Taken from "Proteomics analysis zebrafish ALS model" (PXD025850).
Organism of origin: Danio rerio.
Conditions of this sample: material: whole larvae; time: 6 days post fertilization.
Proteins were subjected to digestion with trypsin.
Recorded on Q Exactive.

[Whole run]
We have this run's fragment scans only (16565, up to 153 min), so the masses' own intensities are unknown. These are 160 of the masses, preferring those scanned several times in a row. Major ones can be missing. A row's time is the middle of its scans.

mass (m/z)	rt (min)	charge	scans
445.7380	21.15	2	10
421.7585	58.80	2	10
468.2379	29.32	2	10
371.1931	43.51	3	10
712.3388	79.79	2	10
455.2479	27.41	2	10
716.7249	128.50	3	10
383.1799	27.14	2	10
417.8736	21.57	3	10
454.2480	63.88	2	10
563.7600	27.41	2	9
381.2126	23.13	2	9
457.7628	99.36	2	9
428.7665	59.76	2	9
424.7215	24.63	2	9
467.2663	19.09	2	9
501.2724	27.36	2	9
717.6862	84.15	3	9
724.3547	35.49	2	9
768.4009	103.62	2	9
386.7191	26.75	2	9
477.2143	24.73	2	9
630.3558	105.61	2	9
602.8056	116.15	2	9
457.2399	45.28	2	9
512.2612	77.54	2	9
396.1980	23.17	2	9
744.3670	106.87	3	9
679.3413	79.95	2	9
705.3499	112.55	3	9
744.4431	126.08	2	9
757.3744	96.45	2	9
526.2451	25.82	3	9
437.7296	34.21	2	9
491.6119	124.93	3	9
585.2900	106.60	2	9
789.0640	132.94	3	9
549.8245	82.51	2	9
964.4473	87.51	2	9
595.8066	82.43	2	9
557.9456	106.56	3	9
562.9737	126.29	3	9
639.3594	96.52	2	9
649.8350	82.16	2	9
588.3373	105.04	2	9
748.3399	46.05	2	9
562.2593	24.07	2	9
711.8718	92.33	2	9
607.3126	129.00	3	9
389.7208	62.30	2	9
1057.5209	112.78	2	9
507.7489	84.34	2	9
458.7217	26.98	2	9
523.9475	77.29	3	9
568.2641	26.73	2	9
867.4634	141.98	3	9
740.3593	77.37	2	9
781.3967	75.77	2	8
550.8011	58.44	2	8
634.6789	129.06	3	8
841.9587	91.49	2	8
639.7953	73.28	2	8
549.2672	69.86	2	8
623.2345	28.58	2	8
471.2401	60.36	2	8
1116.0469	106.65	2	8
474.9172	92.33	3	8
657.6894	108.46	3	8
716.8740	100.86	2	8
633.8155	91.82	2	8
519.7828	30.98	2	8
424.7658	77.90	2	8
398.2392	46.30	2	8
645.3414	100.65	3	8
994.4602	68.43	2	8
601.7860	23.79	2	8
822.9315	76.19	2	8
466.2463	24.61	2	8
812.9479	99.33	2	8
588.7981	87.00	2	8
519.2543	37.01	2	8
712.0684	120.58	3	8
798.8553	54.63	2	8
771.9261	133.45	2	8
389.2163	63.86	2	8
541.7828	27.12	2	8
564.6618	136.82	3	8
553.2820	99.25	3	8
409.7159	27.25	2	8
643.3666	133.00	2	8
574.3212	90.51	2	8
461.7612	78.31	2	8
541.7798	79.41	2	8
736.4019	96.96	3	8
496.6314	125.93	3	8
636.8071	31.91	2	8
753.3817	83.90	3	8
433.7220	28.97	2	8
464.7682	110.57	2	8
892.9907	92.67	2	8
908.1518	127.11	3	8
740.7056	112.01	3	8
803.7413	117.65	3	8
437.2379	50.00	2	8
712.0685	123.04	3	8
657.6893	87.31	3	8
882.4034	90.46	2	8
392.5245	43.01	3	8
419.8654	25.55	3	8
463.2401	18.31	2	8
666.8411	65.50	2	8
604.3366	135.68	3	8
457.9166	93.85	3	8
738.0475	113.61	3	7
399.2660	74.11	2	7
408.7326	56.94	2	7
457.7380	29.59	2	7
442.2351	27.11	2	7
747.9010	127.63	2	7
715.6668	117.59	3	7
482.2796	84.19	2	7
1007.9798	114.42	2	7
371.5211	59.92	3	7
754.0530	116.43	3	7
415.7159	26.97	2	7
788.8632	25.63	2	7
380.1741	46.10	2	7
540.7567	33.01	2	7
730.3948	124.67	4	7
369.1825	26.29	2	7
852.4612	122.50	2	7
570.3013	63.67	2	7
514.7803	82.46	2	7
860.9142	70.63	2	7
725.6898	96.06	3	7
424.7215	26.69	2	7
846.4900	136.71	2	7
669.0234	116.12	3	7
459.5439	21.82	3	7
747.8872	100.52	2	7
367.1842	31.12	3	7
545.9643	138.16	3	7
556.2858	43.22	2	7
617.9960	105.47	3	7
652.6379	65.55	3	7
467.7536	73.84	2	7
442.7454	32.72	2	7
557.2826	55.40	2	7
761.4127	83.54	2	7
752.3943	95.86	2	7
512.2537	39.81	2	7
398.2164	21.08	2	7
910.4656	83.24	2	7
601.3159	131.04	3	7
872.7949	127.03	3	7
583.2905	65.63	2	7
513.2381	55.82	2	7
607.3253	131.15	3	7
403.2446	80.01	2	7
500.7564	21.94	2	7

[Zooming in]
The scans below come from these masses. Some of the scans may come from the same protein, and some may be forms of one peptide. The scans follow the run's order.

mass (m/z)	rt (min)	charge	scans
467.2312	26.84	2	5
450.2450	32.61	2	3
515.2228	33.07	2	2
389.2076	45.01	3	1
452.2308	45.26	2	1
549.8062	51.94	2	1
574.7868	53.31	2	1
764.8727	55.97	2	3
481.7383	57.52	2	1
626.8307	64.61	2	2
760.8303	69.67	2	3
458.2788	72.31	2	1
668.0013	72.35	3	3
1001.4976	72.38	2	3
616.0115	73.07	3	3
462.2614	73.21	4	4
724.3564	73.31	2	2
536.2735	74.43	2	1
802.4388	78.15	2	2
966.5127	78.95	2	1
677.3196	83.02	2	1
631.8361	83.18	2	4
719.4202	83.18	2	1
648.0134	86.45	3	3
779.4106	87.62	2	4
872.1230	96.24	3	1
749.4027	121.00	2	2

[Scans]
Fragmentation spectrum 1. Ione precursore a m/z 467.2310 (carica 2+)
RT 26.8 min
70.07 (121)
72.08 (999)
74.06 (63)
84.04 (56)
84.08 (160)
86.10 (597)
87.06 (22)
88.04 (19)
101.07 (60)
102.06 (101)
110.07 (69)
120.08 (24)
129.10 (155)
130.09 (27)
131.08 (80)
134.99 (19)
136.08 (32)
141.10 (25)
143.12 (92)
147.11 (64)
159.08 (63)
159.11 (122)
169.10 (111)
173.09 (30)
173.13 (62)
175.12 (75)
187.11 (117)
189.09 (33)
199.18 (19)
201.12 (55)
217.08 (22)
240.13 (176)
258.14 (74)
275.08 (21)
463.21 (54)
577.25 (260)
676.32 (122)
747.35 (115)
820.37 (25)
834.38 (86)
ID: VSAVNC[+57.0215]AGR
Probability correct: 0.99
Protein: Titin isoform X4 (ttn.1, A0AC58GHI6)
Interpreted peaks: 72.08 [imm V], 87.06 [imm N], 131.08 [internal SA-CO], 159.08 [internal SA], 159.11 [a2], 169.10 [b2-H2O], 175.12 [y1], 187.11 [b2], 240.13 [b3-H2O], 258.14 [b3], 275.08 [internal NC[+57.0215]], 463.21 [y4], 577.25 [y5], 676.32 [y6], 747.35 [y7], 834.38 [y8]

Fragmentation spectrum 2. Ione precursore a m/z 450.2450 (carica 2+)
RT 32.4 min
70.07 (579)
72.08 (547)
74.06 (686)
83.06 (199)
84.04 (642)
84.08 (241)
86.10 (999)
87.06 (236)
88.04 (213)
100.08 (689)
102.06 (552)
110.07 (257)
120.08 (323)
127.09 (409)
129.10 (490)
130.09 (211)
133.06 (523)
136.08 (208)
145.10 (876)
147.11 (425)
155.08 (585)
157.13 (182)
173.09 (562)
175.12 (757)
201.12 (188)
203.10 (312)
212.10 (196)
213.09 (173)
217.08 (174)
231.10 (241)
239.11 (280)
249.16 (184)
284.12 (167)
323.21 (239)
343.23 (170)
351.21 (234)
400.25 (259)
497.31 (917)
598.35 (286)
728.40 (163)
ID: ATETPGPVK
Probability correct: 0.99
Protein: Titin isoform X4 (ttn.1, A0AC58GHI6)
Interpreted peaks: 70.07 [imm P], 72.08 [imm V], 74.06 [imm T], 84.04 [imm E-H2O], 84.08 [imm K-NH3], 102.06 [imm E], 129.10 [y1-H2O], 130.09 [y1-NH3], 145.10 [a2], 147.11 [y1], 155.08 [b2-H2O], 173.09 [b2], 249.16 [y5++], 284.12 [b3-H2O], 343.23 [y3], 400.25 [y4], 497.31 [y5], 598.35 [y6]

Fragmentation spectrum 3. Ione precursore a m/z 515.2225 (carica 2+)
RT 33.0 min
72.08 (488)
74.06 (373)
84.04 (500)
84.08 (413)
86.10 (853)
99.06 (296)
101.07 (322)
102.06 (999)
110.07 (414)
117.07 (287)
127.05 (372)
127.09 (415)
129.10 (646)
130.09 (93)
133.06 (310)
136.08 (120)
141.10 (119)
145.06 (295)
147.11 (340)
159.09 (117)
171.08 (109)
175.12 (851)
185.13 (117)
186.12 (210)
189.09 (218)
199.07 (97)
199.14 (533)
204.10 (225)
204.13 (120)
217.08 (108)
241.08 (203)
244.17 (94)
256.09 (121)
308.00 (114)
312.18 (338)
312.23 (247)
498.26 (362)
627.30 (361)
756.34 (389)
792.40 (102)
ID: GSEEEWHR
Probability correct: 0.99
Protein: Titin isoform X4 (ttn.1, A0AC58GHI6)
Interpreted peaks: 84.04 [imm E-H2O], 102.06 [imm E], 110.07 [imm H], 117.07 [a2], 127.05 [b2-H2O], 145.06 [b2], 159.09 [imm W], 175.12 [y1], 256.09 [b3-H2O], 312.18 [y2], 498.26 [y3], 627.30 [y4], 756.34 [y5]

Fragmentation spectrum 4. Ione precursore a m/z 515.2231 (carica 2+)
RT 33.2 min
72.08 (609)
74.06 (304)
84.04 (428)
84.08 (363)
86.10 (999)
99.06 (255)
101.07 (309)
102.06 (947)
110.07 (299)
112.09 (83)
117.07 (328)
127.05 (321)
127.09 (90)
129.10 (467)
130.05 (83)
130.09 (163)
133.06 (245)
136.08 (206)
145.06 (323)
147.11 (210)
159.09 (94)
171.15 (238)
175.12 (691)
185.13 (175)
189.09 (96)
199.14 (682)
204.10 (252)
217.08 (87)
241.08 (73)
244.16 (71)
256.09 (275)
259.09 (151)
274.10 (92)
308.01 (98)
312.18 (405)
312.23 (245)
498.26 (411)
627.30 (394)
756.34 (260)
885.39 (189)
The same precursor as scan 3 and at about the same time. Recurring here: that scan's b2, y1, y2, y3, y4 and y5.
ID: GSEEEWHR
Probability correct: 0.99
Protein: Titin isoform X4 (ttn.1, A0AC58GHI6)
Interpreted peaks: 84.04 [imm E-H2O], 102.06 [imm E], 110.07 [imm H], 112.09 [imm R-NH3], 117.07 [a2], 127.05 [b2-H2O], 145.06 [b2], 159.09 [imm W], 175.12 [y1], 256.09 [b3-H2O], 274.10 [b3], 312.18 [y2], 498.26 [y3], 627.30 [y4], 756.34 [y5], 885.39 [y6]

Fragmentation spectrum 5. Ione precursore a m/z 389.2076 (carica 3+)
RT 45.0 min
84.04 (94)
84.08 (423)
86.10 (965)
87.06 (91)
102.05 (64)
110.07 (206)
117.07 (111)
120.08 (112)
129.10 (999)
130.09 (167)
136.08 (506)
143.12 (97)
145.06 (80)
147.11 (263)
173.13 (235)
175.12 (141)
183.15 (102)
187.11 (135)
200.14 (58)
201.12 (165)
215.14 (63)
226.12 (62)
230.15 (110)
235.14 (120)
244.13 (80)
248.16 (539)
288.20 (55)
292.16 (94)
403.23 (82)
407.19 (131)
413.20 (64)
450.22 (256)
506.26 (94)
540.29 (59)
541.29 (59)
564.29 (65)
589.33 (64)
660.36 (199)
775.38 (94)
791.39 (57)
ID: VYKDPISDTK
Probability correct: 0.99
Protein: Titin isoform X4 (ttn.1, A0AC58GHI6)
Interpreted peaks: 84.08 [imm K-NH3], 86.10 [imm L/I], 129.10 [y1-H2O], 130.09 [y1-NH3], 136.08 [imm Y], 147.11 [y1], 173.13 [internal IS-CO], 201.12 [internal IS], 230.15 [y2-H2O], 235.14 [a2], 244.13 [internal KD], 248.16 [y2], 292.16 [internal YK], 407.19 [internal YKD], 413.20 [internal DPIS], 450.22 [y4], 506.26 [b4], 660.36 [y6], 775.38 [y7]

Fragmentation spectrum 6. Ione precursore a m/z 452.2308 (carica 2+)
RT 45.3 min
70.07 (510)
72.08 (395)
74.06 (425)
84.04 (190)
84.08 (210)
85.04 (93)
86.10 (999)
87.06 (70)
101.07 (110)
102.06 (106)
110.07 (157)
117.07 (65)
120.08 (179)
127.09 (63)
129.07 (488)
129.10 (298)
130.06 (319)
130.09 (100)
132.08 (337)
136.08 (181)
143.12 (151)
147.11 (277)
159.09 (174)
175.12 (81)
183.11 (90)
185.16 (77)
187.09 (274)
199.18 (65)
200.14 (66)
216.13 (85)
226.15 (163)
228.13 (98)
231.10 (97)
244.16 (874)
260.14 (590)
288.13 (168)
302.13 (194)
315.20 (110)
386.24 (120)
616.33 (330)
ID: TWTEAAPK
Probability correct: 0.99
Protein: Titin isoform X4 (ttn.1, A0AC58GHI6)
Interpreted peaks: 70.07 [imm P], 74.06 [a1], 84.04 [imm E-H2O], 84.08 [imm K-NH3], 102.06 [imm E], 129.10 [y1-H2O], 130.09 [y1-NH3], 147.11 [y1], 159.09 [imm W], 226.15 [y2-H2O], 244.16 [y2], 260.14 [a2], 288.13 [b2], 302.13 [internal TEA], 315.20 [y3], 386.24 [y4], 616.33 [y6]

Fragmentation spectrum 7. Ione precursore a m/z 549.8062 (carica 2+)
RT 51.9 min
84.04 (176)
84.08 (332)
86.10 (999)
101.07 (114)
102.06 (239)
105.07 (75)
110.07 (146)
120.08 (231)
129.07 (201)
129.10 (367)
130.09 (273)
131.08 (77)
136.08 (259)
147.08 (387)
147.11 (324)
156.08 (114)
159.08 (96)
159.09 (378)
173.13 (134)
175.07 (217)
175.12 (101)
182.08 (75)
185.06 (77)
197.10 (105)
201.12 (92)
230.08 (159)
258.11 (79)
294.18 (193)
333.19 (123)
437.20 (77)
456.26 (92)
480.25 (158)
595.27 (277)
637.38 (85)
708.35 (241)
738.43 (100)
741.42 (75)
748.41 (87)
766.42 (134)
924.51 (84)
ID: GRPAPSVTWK
Probability correct: 0.60
Next best: another sequence or form, 0.40
Protein: Titin isoform X4 (ttn.1, A0AC58GHI6), if the peptide is right
Interpreted peaks: 84.08 [imm K-NH3], 129.10 [y1-H2O], 130.09 [y1-NH3], 147.11 [y1], 159.09 [imm W], 197.10 [b2-NH3], 333.19 [y2], 738.43 [a8], 748.41 [b8-H2O], 766.42 [b8]

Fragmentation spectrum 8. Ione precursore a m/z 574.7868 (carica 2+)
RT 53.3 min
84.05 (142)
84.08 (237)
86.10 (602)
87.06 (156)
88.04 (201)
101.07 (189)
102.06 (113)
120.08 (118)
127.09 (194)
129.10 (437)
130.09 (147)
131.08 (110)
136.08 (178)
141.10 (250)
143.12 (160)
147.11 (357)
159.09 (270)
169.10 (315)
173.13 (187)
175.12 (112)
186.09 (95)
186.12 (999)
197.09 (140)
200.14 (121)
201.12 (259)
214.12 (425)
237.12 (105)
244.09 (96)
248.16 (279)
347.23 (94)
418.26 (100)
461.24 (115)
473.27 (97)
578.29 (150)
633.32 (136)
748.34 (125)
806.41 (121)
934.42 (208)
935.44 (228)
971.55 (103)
ID: VNEDLC[+57.0215]AVTK
Probability correct: 0.99
Protein: Titin isoform X4 (ttn.1, A0AC58GHI6)
Interpreted peaks: 84.05 [imm E-H2O], 84.08 [imm K-NH3], 86.10 [imm L/I], 87.06 [imm N], 88.04 [imm D], 102.06 [imm E], 129.10 [y1-H2O], 130.09 [y1-NH3], 147.11 [y1], 173.13 [internal VT-CO], 186.12 [a2], 197.09 [b2-NH3], 201.12 [internal VT], 214.12 [b2], 244.09 [internal NE], 248.16 [y2], 347.23 [y3], 418.26 [y4], 578.29 [y5], 806.41 [y7]

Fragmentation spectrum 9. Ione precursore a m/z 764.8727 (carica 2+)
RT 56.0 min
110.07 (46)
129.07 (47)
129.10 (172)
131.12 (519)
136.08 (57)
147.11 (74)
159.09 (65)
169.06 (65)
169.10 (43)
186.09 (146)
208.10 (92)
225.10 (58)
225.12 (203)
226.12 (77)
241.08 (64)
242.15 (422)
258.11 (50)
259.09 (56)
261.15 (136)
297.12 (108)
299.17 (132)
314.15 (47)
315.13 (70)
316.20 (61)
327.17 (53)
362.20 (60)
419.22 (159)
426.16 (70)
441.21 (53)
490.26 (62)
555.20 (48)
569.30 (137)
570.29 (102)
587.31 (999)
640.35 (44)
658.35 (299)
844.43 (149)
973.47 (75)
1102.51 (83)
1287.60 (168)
ID: LQGQEEWAPAGTNK
Probability correct: 0.99
Protein: Titin isoform X4 (ttn.1, A0AC58GHI6)
Interpreted peaks: 129.07 [internal AG], 129.10 [y1-H2O], 147.11 [y1], 159.09 [imm W], 169.10 [internal AP], 186.09 [internal QG], 225.12 [b2-NH3], 226.12 [internal PAG], 241.08 [internal EE-H2O], 242.15 [b2], 258.11 [internal QE], 259.09 [internal EE], 261.15 [y2], 297.12 [internal GQE-H2O], 299.17 [b3], 314.15 [internal QGQ], 315.13 [internal GQE], 327.17 [internal PAGT], 362.20 [y3], 419.22 [y4], 441.21 [internal PAGTN], 490.26 [y5], 569.30 [y6-H2O], 570.29 [y6-NH3], 587.31 [y6], 640.35 [y7-H2O], 658.35 [y7], 844.43 [y8], 973.47 [y9], 1102.51 [y10], 1287.60 [y12]

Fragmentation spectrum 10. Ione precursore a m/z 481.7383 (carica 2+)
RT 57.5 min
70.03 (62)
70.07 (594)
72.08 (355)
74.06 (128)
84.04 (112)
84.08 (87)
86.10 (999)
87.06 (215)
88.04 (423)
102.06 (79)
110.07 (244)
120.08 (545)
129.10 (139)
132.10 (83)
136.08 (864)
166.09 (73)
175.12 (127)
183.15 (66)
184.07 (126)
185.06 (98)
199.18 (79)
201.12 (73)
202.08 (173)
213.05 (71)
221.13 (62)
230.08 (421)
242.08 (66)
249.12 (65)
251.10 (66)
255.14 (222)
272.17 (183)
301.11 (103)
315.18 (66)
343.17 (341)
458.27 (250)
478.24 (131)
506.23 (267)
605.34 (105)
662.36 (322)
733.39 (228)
ID: NDAGFSVPR
Probability correct: 0.99
Protein: Titin isoform X4 (ttn.1, A0AC58GHI6)
Interpreted peaks: 70.07 [imm P], 72.08 [imm V], 87.06 [a1], 88.04 [imm D], 120.08 [imm F], 175.12 [y1], 202.08 [a2], 213.05 [b2-NH3], 221.13 [y4-NH3++], 230.08 [b2], 255.14 [y2-NH3], 272.17 [y2], 301.11 [b3], 458.27 [y4], 605.34 [y5], 662.36 [y6], 733.39 [y7]

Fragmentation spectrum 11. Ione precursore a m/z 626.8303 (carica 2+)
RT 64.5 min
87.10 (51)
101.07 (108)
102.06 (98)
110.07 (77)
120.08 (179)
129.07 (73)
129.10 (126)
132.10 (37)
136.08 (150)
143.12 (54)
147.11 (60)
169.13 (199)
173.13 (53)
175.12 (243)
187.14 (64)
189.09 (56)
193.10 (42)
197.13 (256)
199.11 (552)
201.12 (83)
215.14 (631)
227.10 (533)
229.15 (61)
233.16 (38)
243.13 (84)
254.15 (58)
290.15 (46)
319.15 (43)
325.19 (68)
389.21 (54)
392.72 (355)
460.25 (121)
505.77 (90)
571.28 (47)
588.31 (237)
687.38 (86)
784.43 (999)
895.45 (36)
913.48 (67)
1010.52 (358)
ID: EIPEPVQAVDR
Probability correct: 0.99
Protein: Titin isoform X4 (ttn.1, A0AC58GHI6)
Interpreted peaks: 101.07 [imm Q], 102.06 [a1], 169.13 [internal PV-CO], 175.12 [y1], 197.13 [internal PV], 199.11 [internal PE-CO], 215.14 [a2], 227.10 [internal PE], 243.13 [b2], 290.15 [y2], 325.19 [internal PVQ], 389.21 [y3], 392.72 [y7++], 460.25 [y4], 505.77 [y9++], 571.28 [y5-NH3], 588.31 [y5], 687.38 [y6], 784.43 [y7], 913.48 [y8], 1010.52 [y9]

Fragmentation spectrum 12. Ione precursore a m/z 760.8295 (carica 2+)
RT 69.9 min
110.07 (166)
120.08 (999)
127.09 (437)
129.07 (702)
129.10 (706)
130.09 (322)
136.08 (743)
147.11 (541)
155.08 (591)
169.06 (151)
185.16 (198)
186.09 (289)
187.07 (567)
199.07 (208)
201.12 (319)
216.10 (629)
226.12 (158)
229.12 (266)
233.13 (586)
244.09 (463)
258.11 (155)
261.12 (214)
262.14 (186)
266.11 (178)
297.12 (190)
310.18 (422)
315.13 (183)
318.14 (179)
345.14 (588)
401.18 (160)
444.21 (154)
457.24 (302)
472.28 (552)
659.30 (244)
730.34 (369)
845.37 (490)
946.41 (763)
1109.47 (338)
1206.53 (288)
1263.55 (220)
ID: AGEGPYTDASDFYK
Probability correct: 0.99
Protein: Titin isoform X4 (ttn.1, A0AC58GHI6)
Interpreted peaks: 120.08 [imm F], 127.09 [internal GP-CO], 129.07 [b2], 129.10 [y1-H2O], 130.09 [y1-NH3], 136.08 [imm Y], 147.11 [y1], 155.08 [internal GP], 169.06 [internal GE-H2O], 187.07 [internal GE], 233.13 [internal PY-CO], 244.09 [internal GEG], 258.11 [b3], 261.12 [internal PY], 297.12 [b4-H2O], 310.18 [y2], 315.13 [b4], 318.14 [internal GPY], 457.24 [y3], 659.30 [y5], 730.34 [y6], 845.37 [y7], 946.41 [y8], 1109.47 [y9], 1206.53 [y10], 1263.55 [y11]

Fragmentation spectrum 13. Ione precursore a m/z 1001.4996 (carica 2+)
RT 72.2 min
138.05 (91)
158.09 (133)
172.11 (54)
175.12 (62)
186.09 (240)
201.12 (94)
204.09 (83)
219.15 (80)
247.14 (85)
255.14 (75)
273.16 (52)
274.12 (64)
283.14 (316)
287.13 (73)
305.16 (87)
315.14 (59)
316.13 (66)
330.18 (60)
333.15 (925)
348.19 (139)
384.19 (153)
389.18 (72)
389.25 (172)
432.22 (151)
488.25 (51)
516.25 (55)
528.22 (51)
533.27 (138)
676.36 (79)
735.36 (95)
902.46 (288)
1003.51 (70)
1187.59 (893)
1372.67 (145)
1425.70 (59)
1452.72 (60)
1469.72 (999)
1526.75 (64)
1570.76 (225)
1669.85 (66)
ID: NAFVTPGQPSTPEATDITR
Probability correct: 0.99
Protein: Titin isoform X4 (ttn.1, A0AC58GHI6)
Interpreted peaks: 158.09 [a2], 175.12 [y1], 186.09 [b2], 201.12 [internal VT], 219.15 [internal FV-CO], 247.14 [internal FV], 283.14 [internal PGQ], 305.16 [a3], 315.14 [b3-H2O], 316.13 [b3-NH3], 330.18 [internal FVT-H2O], 333.15 [b3], 348.19 [internal FVT], 384.19 [internal TPGQ], 389.25 [y3], 432.22 [b4], 516.25 [b5-NH3], 533.27 [b5], 676.36 [y6], 735.36 [y14++], 902.46 [y8], 1003.51 [y9], 1187.59 [y11], 1372.67 [y13], 1469.72 [y14], 1570.76 [y15], 1669.85 [y16]

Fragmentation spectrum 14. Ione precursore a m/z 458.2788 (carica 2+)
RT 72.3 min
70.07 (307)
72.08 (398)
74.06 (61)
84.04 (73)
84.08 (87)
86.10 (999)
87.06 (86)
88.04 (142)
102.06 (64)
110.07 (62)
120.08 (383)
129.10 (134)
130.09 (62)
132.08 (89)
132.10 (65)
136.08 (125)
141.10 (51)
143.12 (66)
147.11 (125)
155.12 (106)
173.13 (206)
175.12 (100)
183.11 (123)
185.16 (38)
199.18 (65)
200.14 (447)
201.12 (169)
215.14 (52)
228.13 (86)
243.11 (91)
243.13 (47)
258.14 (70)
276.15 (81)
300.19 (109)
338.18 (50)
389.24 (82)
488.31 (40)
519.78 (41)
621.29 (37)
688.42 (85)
ID: NLSLVIEK
Probability correct: 0.99
Protein: Titin isoform X4 (ttn.1, A0AC58GHI6)
Interpreted peaks: 72.08 [imm V], 84.04 [imm E-H2O], 84.08 [imm K-NH3], 86.10 [imm L/I], 87.06 [a1], 102.06 [imm E], 129.10 [y1-H2O], 130.09 [y1-NH3], 147.11 [y1], 173.13 [internal LS-CO], 183.11 [internal LS-H2O], 200.14 [a2], 201.12 [internal LS], 215.14 [internal IE-CO], 228.13 [b2], 243.13 [internal IE], 258.14 [y2-H2O], 276.15 [y2], 300.19 [internal SLV], 389.24 [y3], 488.31 [y4], 688.42 [y6]

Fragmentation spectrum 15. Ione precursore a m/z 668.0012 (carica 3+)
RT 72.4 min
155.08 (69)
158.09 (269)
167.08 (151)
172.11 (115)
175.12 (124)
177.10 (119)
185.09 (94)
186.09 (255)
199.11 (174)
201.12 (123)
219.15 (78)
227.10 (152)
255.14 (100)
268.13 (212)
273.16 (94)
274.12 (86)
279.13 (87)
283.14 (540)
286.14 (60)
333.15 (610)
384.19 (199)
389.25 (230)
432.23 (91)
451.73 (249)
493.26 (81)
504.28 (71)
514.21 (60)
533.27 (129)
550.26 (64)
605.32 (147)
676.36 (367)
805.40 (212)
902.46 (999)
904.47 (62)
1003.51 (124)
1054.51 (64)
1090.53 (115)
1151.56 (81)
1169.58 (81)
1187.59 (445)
The same neutral mass as scan 13, in a different charge state and at about the same time. The peaks in common include scan 13's b4, b5, y1, y3, y6, y8, y9 and y11.
ID: NAFVTPGQPSTPEATDITR
Probability correct: 0.99
Protein: Titin isoform X4 (ttn.1, A0AC58GHI6)
Interpreted peaks: 155.08 [internal PG], 158.09 [a2], 167.08 [internal PS-H2O], 175.12 [y1], 185.09 [internal PS], 186.09 [b2], 199.11 [internal TP], 201.12 [internal VT], 227.10 [internal PE], 268.13 [internal PST-H2O], 283.14 [internal PGQ], 286.14 [internal PST], 333.15 [b3], 384.19 [internal TPGQ], 389.25 [y3], 432.23 [b4], 451.73 [y8++], 504.28 [y4], 514.21 [internal PEATD], 533.27 [b5], 605.32 [y5], 676.36 [y6], 805.40 [y7], 902.46 [y8], 1003.51 [y9], 1090.53 [y10], 1169.58 [y11-H2O], 1187.59 [y11]

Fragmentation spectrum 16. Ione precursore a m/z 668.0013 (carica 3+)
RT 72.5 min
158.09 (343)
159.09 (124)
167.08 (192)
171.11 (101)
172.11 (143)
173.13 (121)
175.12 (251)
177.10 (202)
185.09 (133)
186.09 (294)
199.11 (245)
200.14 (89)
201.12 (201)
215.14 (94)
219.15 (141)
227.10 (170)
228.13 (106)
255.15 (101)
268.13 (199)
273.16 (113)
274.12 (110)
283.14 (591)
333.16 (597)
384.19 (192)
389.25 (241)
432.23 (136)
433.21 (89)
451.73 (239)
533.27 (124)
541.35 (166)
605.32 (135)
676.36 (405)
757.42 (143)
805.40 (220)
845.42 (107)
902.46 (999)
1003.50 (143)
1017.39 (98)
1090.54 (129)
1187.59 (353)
The same precursor as scan 15 and at about the same time. The peaks in common include that scan's y5, y6, y7, y8, y8++, y9, y10 and y11.
ID: NAFVTPGQPSTPEATDITR
Probability correct: 0.99
Protein: Titin isoform X4 (ttn.1, A0AC58GHI6)
Interpreted peaks: 158.09 [a2], 167.08 [internal PS-H2O], 171.11 [internal TP-CO], 173.13 [internal VT-CO], 175.12 [y1], 185.09 [internal PS], 186.09 [b2], 199.11 [internal TP], 201.12 [internal VT], 215.14 [internal IT], 227.10 [internal PE], 283.14 [internal PGQ], 333.16 [b3], 384.19 [internal TPGQ], 389.25 [y3], 451.73 [y8++], 533.27 [b5], 605.32 [y5], 676.36 [y6], 805.40 [y7], 902.46 [y8], 1003.50 [y9], 1090.54 [y10], 1187.59 [y11]

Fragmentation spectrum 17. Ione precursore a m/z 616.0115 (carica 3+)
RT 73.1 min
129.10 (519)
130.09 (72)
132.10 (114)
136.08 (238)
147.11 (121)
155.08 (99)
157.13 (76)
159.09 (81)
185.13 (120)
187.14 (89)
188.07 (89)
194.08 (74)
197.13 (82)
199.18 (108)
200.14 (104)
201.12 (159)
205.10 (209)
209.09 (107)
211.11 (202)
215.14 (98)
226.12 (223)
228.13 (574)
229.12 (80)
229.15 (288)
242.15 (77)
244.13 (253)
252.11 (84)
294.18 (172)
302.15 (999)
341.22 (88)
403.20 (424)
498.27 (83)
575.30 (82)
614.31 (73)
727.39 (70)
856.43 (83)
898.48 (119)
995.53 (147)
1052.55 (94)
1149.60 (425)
ID: VQILDKPGPPAGHIEFK
Probability correct: 0.99
Protein: Titin isoform X4 (ttn.1, A0AC58GHI6)
Interpreted peaks: 129.10 [y1-H2O], 130.09 [y1-NH3], 147.11 [y1], 200.14 [a2], 211.11 [b2-NH3], 226.12 [internal PAG], 228.13 [b2], 294.18 [y2], 341.22 [b3], 498.27 [y9++], 575.30 [y11++], 898.48 [y8], 995.53 [y9], 1052.55 [y10], 1149.60 [y11]

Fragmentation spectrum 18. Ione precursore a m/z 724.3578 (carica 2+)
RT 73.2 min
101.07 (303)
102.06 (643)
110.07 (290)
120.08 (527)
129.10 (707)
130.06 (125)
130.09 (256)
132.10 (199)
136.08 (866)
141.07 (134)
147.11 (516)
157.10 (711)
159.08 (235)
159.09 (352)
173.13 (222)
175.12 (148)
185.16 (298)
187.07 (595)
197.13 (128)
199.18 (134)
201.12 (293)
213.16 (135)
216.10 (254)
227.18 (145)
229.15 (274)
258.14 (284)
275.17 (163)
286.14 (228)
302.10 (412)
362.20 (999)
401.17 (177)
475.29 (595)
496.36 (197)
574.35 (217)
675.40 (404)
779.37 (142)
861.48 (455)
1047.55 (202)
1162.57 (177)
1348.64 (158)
ID: VGEDGEWTVISQK
Probability correct: 0.99
Protein: Titin isoform X4 (ttn.1, A0AC58GHI6)
Interpreted peaks: 101.07 [imm Q], 102.06 [imm E], 129.10 [a2], 130.09 [y1-NH3], 147.11 [y1], 157.10 [b2], 159.08 [internal GE-CO], 159.09 [imm W], 173.13 [internal TV-CO], 185.16 [internal VI-CO], 187.07 [internal GE], 201.12 [internal TV], 213.16 [internal VI], 216.10 [internal SQ], 258.14 [a3], 275.17 [y2], 286.14 [b3], 302.10 [internal GED], 362.20 [y3], 401.17 [b4], 475.29 [y4], 574.35 [y5], 675.40 [y6], 861.48 [y7], 1047.55 [y9], 1162.57 [y10], 1348.64 [y12]

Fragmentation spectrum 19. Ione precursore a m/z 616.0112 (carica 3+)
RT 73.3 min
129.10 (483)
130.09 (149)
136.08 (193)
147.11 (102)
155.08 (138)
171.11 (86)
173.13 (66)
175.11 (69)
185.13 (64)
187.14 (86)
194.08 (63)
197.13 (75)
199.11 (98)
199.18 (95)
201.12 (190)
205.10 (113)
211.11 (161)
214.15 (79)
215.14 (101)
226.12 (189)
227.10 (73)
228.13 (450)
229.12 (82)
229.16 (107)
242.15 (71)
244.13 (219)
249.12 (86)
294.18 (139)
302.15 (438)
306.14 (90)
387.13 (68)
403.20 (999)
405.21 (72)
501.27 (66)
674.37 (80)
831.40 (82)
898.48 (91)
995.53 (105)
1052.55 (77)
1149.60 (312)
The same precursor as scan 17 and at about the same time. Recurring here: scan 17's b2, y1, y2, y8, y9, y10 and y11.
ID: VQILDKPGPPAGHIEFK
Probability correct: 0.90
Protein: Titin isoform X4 (ttn.1, A0AC58GHI6)
Interpreted peaks: 129.10 [y1-H2O], 130.09 [y1-NH3], 147.11 [y1], 211.11 [b2-NH3], 226.12 [internal PAG], 228.13 [b2], 294.18 [y2], 405.21 [y3-H2O], 898.48 [y8], 995.53 [y9], 1052.55 [y10], 1149.60 [y11]

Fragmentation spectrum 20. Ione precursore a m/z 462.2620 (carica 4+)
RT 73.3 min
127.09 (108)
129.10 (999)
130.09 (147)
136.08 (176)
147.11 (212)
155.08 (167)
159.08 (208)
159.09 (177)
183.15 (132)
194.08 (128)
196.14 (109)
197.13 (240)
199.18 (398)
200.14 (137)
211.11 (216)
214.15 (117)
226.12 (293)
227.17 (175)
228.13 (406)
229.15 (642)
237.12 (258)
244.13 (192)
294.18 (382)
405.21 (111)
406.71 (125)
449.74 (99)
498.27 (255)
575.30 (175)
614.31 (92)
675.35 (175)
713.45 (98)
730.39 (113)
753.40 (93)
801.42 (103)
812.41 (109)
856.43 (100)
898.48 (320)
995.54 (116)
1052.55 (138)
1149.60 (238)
The same neutral mass as scan 17, at another charge and at about the same time. Recurring here: that scan's y1, y2, y8, y9, y9++, y10, y11 and y11++.
ID: VQILDKPGPPAGHIEFK
Probability correct: 0.99
Protein: Titin isoform X4 (ttn.1, A0AC58GHI6)
Interpreted peaks: 129.10 [y1-H2O], 130.09 [y1-NH3], 147.11 [y1], 200.14 [a2], 211.11 [b2-NH3], 226.12 [internal PAG], 228.13 [b2], 294.18 [y2], 405.21 [y3-H2O], 449.74 [y8++], 498.27 [y9++], 575.30 [y11++], 730.39 [y6], 801.42 [y7], 898.48 [y8], 995.54 [y9], 1052.55 [y10], 1149.60 [y11]

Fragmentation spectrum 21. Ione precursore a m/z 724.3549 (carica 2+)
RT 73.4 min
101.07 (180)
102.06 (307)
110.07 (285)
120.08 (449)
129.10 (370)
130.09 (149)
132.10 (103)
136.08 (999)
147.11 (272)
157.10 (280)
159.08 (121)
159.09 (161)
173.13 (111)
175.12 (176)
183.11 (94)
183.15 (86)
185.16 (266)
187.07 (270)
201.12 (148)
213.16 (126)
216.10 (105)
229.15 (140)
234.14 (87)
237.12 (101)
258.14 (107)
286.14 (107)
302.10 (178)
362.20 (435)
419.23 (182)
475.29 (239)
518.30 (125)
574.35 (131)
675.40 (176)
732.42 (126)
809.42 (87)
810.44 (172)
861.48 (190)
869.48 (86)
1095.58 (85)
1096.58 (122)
The same precursor as scan 18 and at about the same time. Shared peaks include scan 18's b2, b3, y1, y3, y4, y5, y6 and y7.
ID: VGEDGEWTVISQK
Probability correct: 0.99
Protein: Titin isoform X4 (ttn.1, A0AC58GHI6)
Interpreted peaks: 101.07 [imm Q], 102.06 [imm E], 129.10 [a2], 130.09 [y1-NH3], 147.11 [y1], 157.10 [b2], 159.09 [imm W], 258.14 [a3], 286.14 [b3], 302.10 [internal GED], 362.20 [y3], 475.29 [y4], 574.35 [y5], 675.40 [y6], 861.48 [y7]

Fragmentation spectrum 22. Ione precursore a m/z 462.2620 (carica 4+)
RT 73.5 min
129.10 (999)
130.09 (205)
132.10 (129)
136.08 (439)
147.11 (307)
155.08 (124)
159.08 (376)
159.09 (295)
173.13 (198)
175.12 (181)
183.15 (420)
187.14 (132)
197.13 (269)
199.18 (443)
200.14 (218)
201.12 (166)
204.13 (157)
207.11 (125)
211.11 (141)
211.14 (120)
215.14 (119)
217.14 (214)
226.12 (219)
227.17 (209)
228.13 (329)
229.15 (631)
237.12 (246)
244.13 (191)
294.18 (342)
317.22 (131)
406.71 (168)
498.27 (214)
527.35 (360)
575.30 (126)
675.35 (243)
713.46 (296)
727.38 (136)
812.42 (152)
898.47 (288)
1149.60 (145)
The same precursor as scan 20 and at about the same time. The peaks in common include that scan's b2, y1, y2, y8, y9++ and y11.
ID: VQILDKPGPPAGHIEFK
Probability correct: 0.90
Protein: Titin isoform X4 (ttn.1, A0AC58GHI6)
Interpreted peaks: 129.10 [y1-H2O], 130.09 [y1-NH3], 147.11 [y1], 200.14 [a2], 211.11 [b2-NH3], 226.12 [internal PAG], 228.13 [b2], 294.18 [y2], 498.27 [y9++], 898.47 [y8], 1149.60 [y11]

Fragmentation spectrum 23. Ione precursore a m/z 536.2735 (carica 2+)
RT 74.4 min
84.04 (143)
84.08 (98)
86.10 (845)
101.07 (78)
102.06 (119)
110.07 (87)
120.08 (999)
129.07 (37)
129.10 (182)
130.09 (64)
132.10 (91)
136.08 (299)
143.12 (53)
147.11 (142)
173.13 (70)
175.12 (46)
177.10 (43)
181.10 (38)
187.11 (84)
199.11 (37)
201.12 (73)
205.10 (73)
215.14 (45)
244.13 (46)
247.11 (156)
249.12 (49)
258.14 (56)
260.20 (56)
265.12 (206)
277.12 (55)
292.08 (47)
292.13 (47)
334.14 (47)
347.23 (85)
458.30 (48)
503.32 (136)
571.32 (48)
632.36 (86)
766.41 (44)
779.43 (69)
ID: EYFEGVSIK
Probability correct: 0.99
Protein: Titin isoform X4 (ttn.1, A0AC58GHI6)
Interpreted peaks: 84.04 [imm E-H2O], 84.08 [imm K-NH3], 86.10 [imm L/I], 102.06 [a1], 120.08 [imm F], 129.10 [y1-H2O], 130.09 [y1-NH3], 136.08 [imm Y], 147.11 [y1], 173.13 [internal SI-CO], 187.11 [internal VS], 201.12 [internal SI], 215.14 [y4-NH3++], 244.13 [internal GVS], 249.12 [internal FE-CO], 260.20 [y2], 265.12 [a2], 277.12 [internal FE], 334.14 [internal FEG], 347.23 [y3], 503.32 [y5], 632.36 [y6], 779.43 [y7]

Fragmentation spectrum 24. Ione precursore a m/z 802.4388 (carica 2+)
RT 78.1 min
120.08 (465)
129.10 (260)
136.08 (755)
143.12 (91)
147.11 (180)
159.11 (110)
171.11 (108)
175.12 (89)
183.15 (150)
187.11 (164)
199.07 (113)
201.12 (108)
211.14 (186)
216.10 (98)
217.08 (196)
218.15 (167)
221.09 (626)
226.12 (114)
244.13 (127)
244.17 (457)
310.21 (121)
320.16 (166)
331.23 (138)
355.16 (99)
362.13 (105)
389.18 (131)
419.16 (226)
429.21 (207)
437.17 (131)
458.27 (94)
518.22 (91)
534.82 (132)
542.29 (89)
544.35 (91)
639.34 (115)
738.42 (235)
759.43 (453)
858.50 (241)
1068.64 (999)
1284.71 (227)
ID: YGVSEPLVSQNVIAK
Probability correct: 0.99
Protein: Titin isoform X4 (ttn.1, A0AC58GHI6)
Interpreted peaks: 129.10 [y1-H2O], 136.08 [imm Y], 147.11 [y1], 159.11 [internal VS-CO], 183.15 [internal PL-CO], 187.11 [internal VS], 199.07 [internal SE-H2O], 201.12 [y2-NH3], 211.14 [internal PL], 216.10 [internal SQ], 217.08 [internal SE], 218.15 [y2], 221.09 [b2], 226.12 [internal GVS-H2O], 244.13 [internal GVS], 310.21 [internal PLV], 320.16 [b3], 331.23 [y3], 389.18 [b4-H2O], 429.21 [internal VSQN], 518.22 [b5-H2O], 534.82 [y10++], 544.35 [y5], 639.34 [internal PLVSQN], 759.43 [y7], 858.50 [y8], 1068.64 [y10], 1284.71 [y12]

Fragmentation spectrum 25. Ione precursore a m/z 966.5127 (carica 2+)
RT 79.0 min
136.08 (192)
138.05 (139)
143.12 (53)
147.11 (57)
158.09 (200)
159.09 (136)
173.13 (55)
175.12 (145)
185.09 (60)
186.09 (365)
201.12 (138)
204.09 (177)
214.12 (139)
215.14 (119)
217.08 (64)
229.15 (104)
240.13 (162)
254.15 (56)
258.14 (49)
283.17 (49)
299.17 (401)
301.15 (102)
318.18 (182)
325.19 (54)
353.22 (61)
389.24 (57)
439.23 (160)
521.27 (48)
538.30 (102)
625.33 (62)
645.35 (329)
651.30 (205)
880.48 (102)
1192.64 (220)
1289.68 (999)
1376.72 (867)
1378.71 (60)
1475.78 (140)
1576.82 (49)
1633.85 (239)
ID: NAIGTVSPPSQSSGYVVIR
Probability correct: 0.99
Protein: Titin isoform X4 (ttn.1, A0AC58GHI6)
Interpreted peaks: 136.08 [imm Y], 158.09 [a2], 173.13 [internal TV-CO], 175.12 [y1], 185.09 [internal SP], 186.09 [b2], 201.12 [internal TV], 240.13 [internal GTV-H2O], 258.14 [internal GTV], 299.17 [b3], 439.23 [b5-H2O], 538.30 [b6-H2O], 625.33 [b7-H2O], 645.35 [y12++], 880.48 [y8], 1192.64 [y11], 1289.68 [y12], 1376.72 [y13], 1475.78 [y14], 1576.82 [y15], 1633.85 [y16]

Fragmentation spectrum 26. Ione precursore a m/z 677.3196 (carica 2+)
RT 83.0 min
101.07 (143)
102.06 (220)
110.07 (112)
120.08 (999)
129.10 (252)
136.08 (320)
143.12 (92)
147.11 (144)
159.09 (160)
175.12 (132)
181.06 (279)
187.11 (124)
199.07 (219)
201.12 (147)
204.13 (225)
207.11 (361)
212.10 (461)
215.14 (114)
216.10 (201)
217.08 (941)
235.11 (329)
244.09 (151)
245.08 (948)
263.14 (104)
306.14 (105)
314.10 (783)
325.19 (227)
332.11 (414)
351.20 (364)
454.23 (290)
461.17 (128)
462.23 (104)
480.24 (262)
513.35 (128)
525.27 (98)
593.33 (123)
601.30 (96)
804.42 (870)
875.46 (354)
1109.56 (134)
ID: DESFAPNIEFGK
Probability correct: 0.99
Protein: Titin isoform X4 (ttn.1, A0AC58GHI6)
Interpreted peaks: 102.06 [imm E], 120.08 [imm F], 129.10 [y1-H2O], 147.11 [y1], 187.11 [y2-NH3], 204.13 [y2], 207.11 [internal SF-CO], 212.10 [internal PN], 217.08 [a2], 235.11 [internal SF], 245.08 [b2], 306.14 [internal SFA], 314.10 [b3-H2O], 325.19 [internal PNI], 332.11 [b3], 351.20 [y3], 454.23 [internal PNIE], 461.17 [b4-H2O], 462.23 [y4-H2O], 480.24 [y4], 593.33 [y5], 601.30 [internal PNIEF], 804.42 [y7], 875.46 [y8], 1109.56 [y10]

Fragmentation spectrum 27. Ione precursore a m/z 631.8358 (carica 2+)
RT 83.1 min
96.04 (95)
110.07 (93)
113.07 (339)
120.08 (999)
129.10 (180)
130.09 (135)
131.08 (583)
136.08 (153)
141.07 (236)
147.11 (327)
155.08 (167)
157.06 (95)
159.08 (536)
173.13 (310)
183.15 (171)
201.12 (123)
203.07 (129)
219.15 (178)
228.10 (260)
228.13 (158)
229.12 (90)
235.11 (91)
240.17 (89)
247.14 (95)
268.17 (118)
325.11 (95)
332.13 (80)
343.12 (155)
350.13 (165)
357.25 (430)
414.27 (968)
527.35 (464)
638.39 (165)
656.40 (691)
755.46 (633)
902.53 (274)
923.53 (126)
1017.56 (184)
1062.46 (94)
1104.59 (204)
ID: GTSDFVEIGPIK
Probability correct: 0.99
Protein: Titin isoform X4 (ttn.1, A0AC58GHI6)
Interpreted peaks: 120.08 [imm F], 129.10 [y1-H2O], 130.09 [y1-NH3], 131.08 [a2], 141.07 [b2-H2O], 147.11 [y1], 155.08 [internal GP], 159.08 [b2], 201.12 [internal VE-CO], 203.07 [internal SD], 219.15 [internal FV-CO], 228.10 [b3-H2O], 229.12 [internal VE], 247.14 [internal FV], 268.17 [internal IGP], 332.13 [internal SDF-H2O], 343.12 [b4-H2O], 350.13 [internal SDF], 357.25 [y3], 414.27 [y4], 527.35 [y5], 638.39 [y6-H2O], 656.40 [y6], 755.46 [y7], 902.53 [y8], 1017.56 [y9], 1104.59 [y10]

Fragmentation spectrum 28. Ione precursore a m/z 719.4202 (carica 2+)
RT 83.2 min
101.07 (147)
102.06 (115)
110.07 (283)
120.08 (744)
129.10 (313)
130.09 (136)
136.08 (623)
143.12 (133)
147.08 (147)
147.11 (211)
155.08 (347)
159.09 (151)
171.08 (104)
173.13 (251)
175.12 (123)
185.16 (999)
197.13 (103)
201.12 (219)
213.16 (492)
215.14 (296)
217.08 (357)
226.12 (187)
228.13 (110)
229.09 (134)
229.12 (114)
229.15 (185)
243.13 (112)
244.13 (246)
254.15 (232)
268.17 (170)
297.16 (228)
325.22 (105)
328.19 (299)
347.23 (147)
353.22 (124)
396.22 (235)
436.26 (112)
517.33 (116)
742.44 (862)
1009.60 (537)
ID: VLDTPGIPQAVSIK
Probability correct: 0.99
Protein: Titin isoform X4 (ttn.1, A0AC58GHI6)
Interpreted peaks: 101.07 [imm Q], 129.10 [y1-H2O], 130.09 [y1-NH3], 147.11 [y1], 185.16 [a2], 213.16 [b2], 268.17 [internal PGI], 297.16 [internal PQA], 328.19 [b3], 347.23 [y3], 396.22 [internal GIPQ], 517.33 [y5], 742.44 [y7], 1009.60 [y10]

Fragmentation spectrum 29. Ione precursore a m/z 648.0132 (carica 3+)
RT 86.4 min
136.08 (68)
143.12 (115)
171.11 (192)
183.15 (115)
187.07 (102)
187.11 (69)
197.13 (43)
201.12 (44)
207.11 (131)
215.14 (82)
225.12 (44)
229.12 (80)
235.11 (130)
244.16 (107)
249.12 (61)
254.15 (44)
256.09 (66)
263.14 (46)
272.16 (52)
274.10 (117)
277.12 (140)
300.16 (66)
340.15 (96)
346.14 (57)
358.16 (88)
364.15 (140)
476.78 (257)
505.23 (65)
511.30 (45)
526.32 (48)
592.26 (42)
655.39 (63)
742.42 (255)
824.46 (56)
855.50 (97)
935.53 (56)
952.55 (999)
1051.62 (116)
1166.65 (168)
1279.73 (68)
ID: IGESFEIDVPISGRPTPK
Probability correct: 0.99
Protein: Titin isoform X4 (ttn.1, A0AC58GHI6)
Interpreted peaks: 143.12 [a2], 171.11 [b2], 187.07 [internal GE], 197.13 [internal VP], 201.12 [internal IS], 207.11 [internal SF-CO], 229.12 [internal ID], 235.11 [internal SF], 244.16 [y2], 249.12 [internal FE-CO], 256.09 [internal GES-H2O], 272.16 [a3], 274.10 [internal GES], 277.12 [internal FE], 300.16 [b3], 340.15 [internal EID-H2O], 346.14 [internal ESF-H2O], 358.16 [internal EID], 364.15 [internal ESF], 476.78 [y9++], 505.23 [internal FEID], 511.30 [internal PISGR], 526.32 [y10++], 655.39 [y6], 742.42 [y7], 855.50 [y8], 935.53 [y9-NH3], 952.55 [y9], 1051.62 [y10], 1166.65 [y11], 1279.73 [y12]

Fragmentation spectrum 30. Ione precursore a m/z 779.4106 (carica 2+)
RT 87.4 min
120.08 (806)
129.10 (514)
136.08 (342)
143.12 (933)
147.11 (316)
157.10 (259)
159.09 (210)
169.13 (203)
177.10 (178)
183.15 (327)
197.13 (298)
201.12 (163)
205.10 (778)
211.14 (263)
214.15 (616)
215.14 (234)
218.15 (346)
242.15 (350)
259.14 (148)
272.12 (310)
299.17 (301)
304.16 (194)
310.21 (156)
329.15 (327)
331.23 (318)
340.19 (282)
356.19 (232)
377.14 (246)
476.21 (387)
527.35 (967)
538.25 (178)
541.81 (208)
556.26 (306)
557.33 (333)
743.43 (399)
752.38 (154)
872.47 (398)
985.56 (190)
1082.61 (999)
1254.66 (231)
ID: FGVGDPLESEPVIAK
Probability correct: 0.99
Protein: Titin isoform X4 (ttn.1, A0AC58GHI6)
Interpreted peaks: 120.08 [imm F], 129.10 [y1-H2O], 147.11 [y1], 157.10 [internal GV], 169.13 [internal PV-CO], 177.10 [a2], 183.15 [internal PL-CO], 197.13 [internal PV], 201.12 [y2-NH3], 205.10 [b2], 211.14 [internal PL], 218.15 [y2], 272.12 [internal VGD], 304.16 [b3], 310.21 [internal PVI], 329.15 [internal GVGD], 331.23 [y3], 340.19 [internal PLE], 476.21 [b5], 527.35 [y5], 541.81 [y10++], 556.26 [internal PLESE], 743.43 [y7], 872.47 [y8], 985.56 [y9], 1082.61 [y10], 1254.66 [y12]

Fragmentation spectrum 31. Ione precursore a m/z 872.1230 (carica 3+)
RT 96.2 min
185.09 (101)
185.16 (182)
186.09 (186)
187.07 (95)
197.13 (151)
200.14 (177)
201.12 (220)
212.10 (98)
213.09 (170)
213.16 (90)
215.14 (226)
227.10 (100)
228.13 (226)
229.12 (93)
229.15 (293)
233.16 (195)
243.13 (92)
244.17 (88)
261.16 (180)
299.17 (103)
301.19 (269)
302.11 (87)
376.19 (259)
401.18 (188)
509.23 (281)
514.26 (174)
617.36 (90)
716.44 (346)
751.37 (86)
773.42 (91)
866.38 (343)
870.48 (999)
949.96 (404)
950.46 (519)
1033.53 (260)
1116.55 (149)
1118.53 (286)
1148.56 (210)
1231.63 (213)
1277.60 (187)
ID: VKDFIIPPEANLEDYPNGQISVR
Probability correct: 0.90
Protein: Titin isoform X4 (ttn.1, A0AC58GHI6)
Interpreted peaks: 299.17 [internal ANL], 376.19 [internal DFI], 509.23 [internal PPEAN], 716.44 [b6], 773.42 [y7], 870.48 [y8], 949.96 [y17++], 950.46 [y17++ iso1], 1033.53 [y9], 1148.56 [y10], 1277.60 [y11]

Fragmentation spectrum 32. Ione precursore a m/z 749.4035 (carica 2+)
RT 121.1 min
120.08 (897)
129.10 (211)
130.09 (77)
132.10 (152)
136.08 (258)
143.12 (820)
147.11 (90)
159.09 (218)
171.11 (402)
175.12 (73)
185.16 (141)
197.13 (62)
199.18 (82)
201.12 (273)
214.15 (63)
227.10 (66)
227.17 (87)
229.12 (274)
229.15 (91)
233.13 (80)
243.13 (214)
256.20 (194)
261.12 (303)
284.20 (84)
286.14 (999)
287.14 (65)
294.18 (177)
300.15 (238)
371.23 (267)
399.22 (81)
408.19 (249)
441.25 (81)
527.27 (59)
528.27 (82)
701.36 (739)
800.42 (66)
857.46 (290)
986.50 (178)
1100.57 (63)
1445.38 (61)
ID: VADLLEGVPYFFK
Probability correct: 0.99
Protein: Titin isoform X4 (ttn.1, A0AC58GHI6)
Interpreted peaks: 120.08 [imm F], 129.10 [y1-H2O], 130.09 [y1-NH3], 136.08 [imm Y], 143.12 [a2], 147.11 [y1], 171.11 [b2], 197.13 [internal VP], 199.18 [internal LL-CO], 201.12 [internal DL-CO], 227.17 [internal LL], 229.12 [internal DL], 233.13 [internal PY-CO], 243.13 [internal LE], 261.12 [internal PY], 286.14 [b3], 294.18 [y2], 300.15 [internal ADL], 371.23 [a4], 399.22 [b4], 408.19 [internal PYF], 441.25 [y3], 701.36 [y5], 857.46 [y7], 986.50 [y8]

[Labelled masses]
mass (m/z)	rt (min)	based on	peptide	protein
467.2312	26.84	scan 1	VSAVNC[+57.0215]AGR	ttn.1
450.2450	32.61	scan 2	ATETPGPVK	ttn.1
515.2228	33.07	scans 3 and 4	GSEEEWHR	ttn.1
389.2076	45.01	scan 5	VYKDPISDTK	ttn.1
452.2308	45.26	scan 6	TWTEAAPK	ttn.1
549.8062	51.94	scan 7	GRPAPSVTWK (uncertain)	ttn.1, if the peptide is right
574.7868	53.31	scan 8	VNEDLC[+57.0215]AVTK	ttn.1
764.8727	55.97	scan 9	LQGQEEWAPAGTNK	ttn.1
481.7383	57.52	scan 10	NDAGFSVPR	ttn.1
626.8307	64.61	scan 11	EIPEPVQAVDR	ttn.1
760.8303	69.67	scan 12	AGEGPYTDASDFYK	ttn.1
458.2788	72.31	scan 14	NLSLVIEK	ttn.1
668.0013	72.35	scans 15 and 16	NAFVTPGQPSTPEATDITR	ttn.1
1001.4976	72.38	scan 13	NAFVTPGQPSTPEATDITR	ttn.1
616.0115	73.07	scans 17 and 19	VQILDKPGPPAGHIEFK	ttn.1
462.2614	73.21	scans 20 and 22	VQILDKPGPPAGHIEFK	ttn.1
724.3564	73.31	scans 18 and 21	VGEDGEWTVISQK	ttn.1
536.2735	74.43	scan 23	EYFEGVSIK	ttn.1
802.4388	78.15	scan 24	YGVSEPLVSQNVIAK	ttn.1
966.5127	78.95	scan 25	NAIGTVSPPSQSSGYVVIR	ttn.1
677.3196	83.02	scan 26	DESFAPNIEFGK	ttn.1
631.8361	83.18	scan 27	GTSDFVEIGPIK	ttn.1
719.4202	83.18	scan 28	VLDTPGIPQAVSIK	ttn.1
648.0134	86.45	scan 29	IGESFEIDVPISGRPTPK	ttn.1
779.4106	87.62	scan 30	FGVGDPLESEPVIAK	ttn.1
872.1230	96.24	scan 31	VKDFIIPPEANLEDYPNGQISVR	ttn.1
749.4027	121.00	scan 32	VADLLEGVPYFFK	ttn.1

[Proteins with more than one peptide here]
- Scans 1, 2, 3, 4, 5, 6, 8, 9, 10, 11, 12, 13, 14, 15, 16, 17, 18, 19, 20, 21, 22, 23, 24, 25, 26, 27, 28, 29, 30, 31 and 32: 24 peptides of Titin isoform X4 (ttn.1, A0AC58GHI6). These scans cover residues 21269-21285, 21355-21388, 21424-21433, 21455-21468, 21516-21528, 21551-21559, 21768-21776, 21812-21825, 21851-21885, 22046-22060, 22241-22280, 22603-22620, 22649-22659, 22753-22766, 22802-22809, 22817-22829, 22908-22915, 22930-22938 and 22969-22986 of its 27519 residues. Scan 7 may belong here too.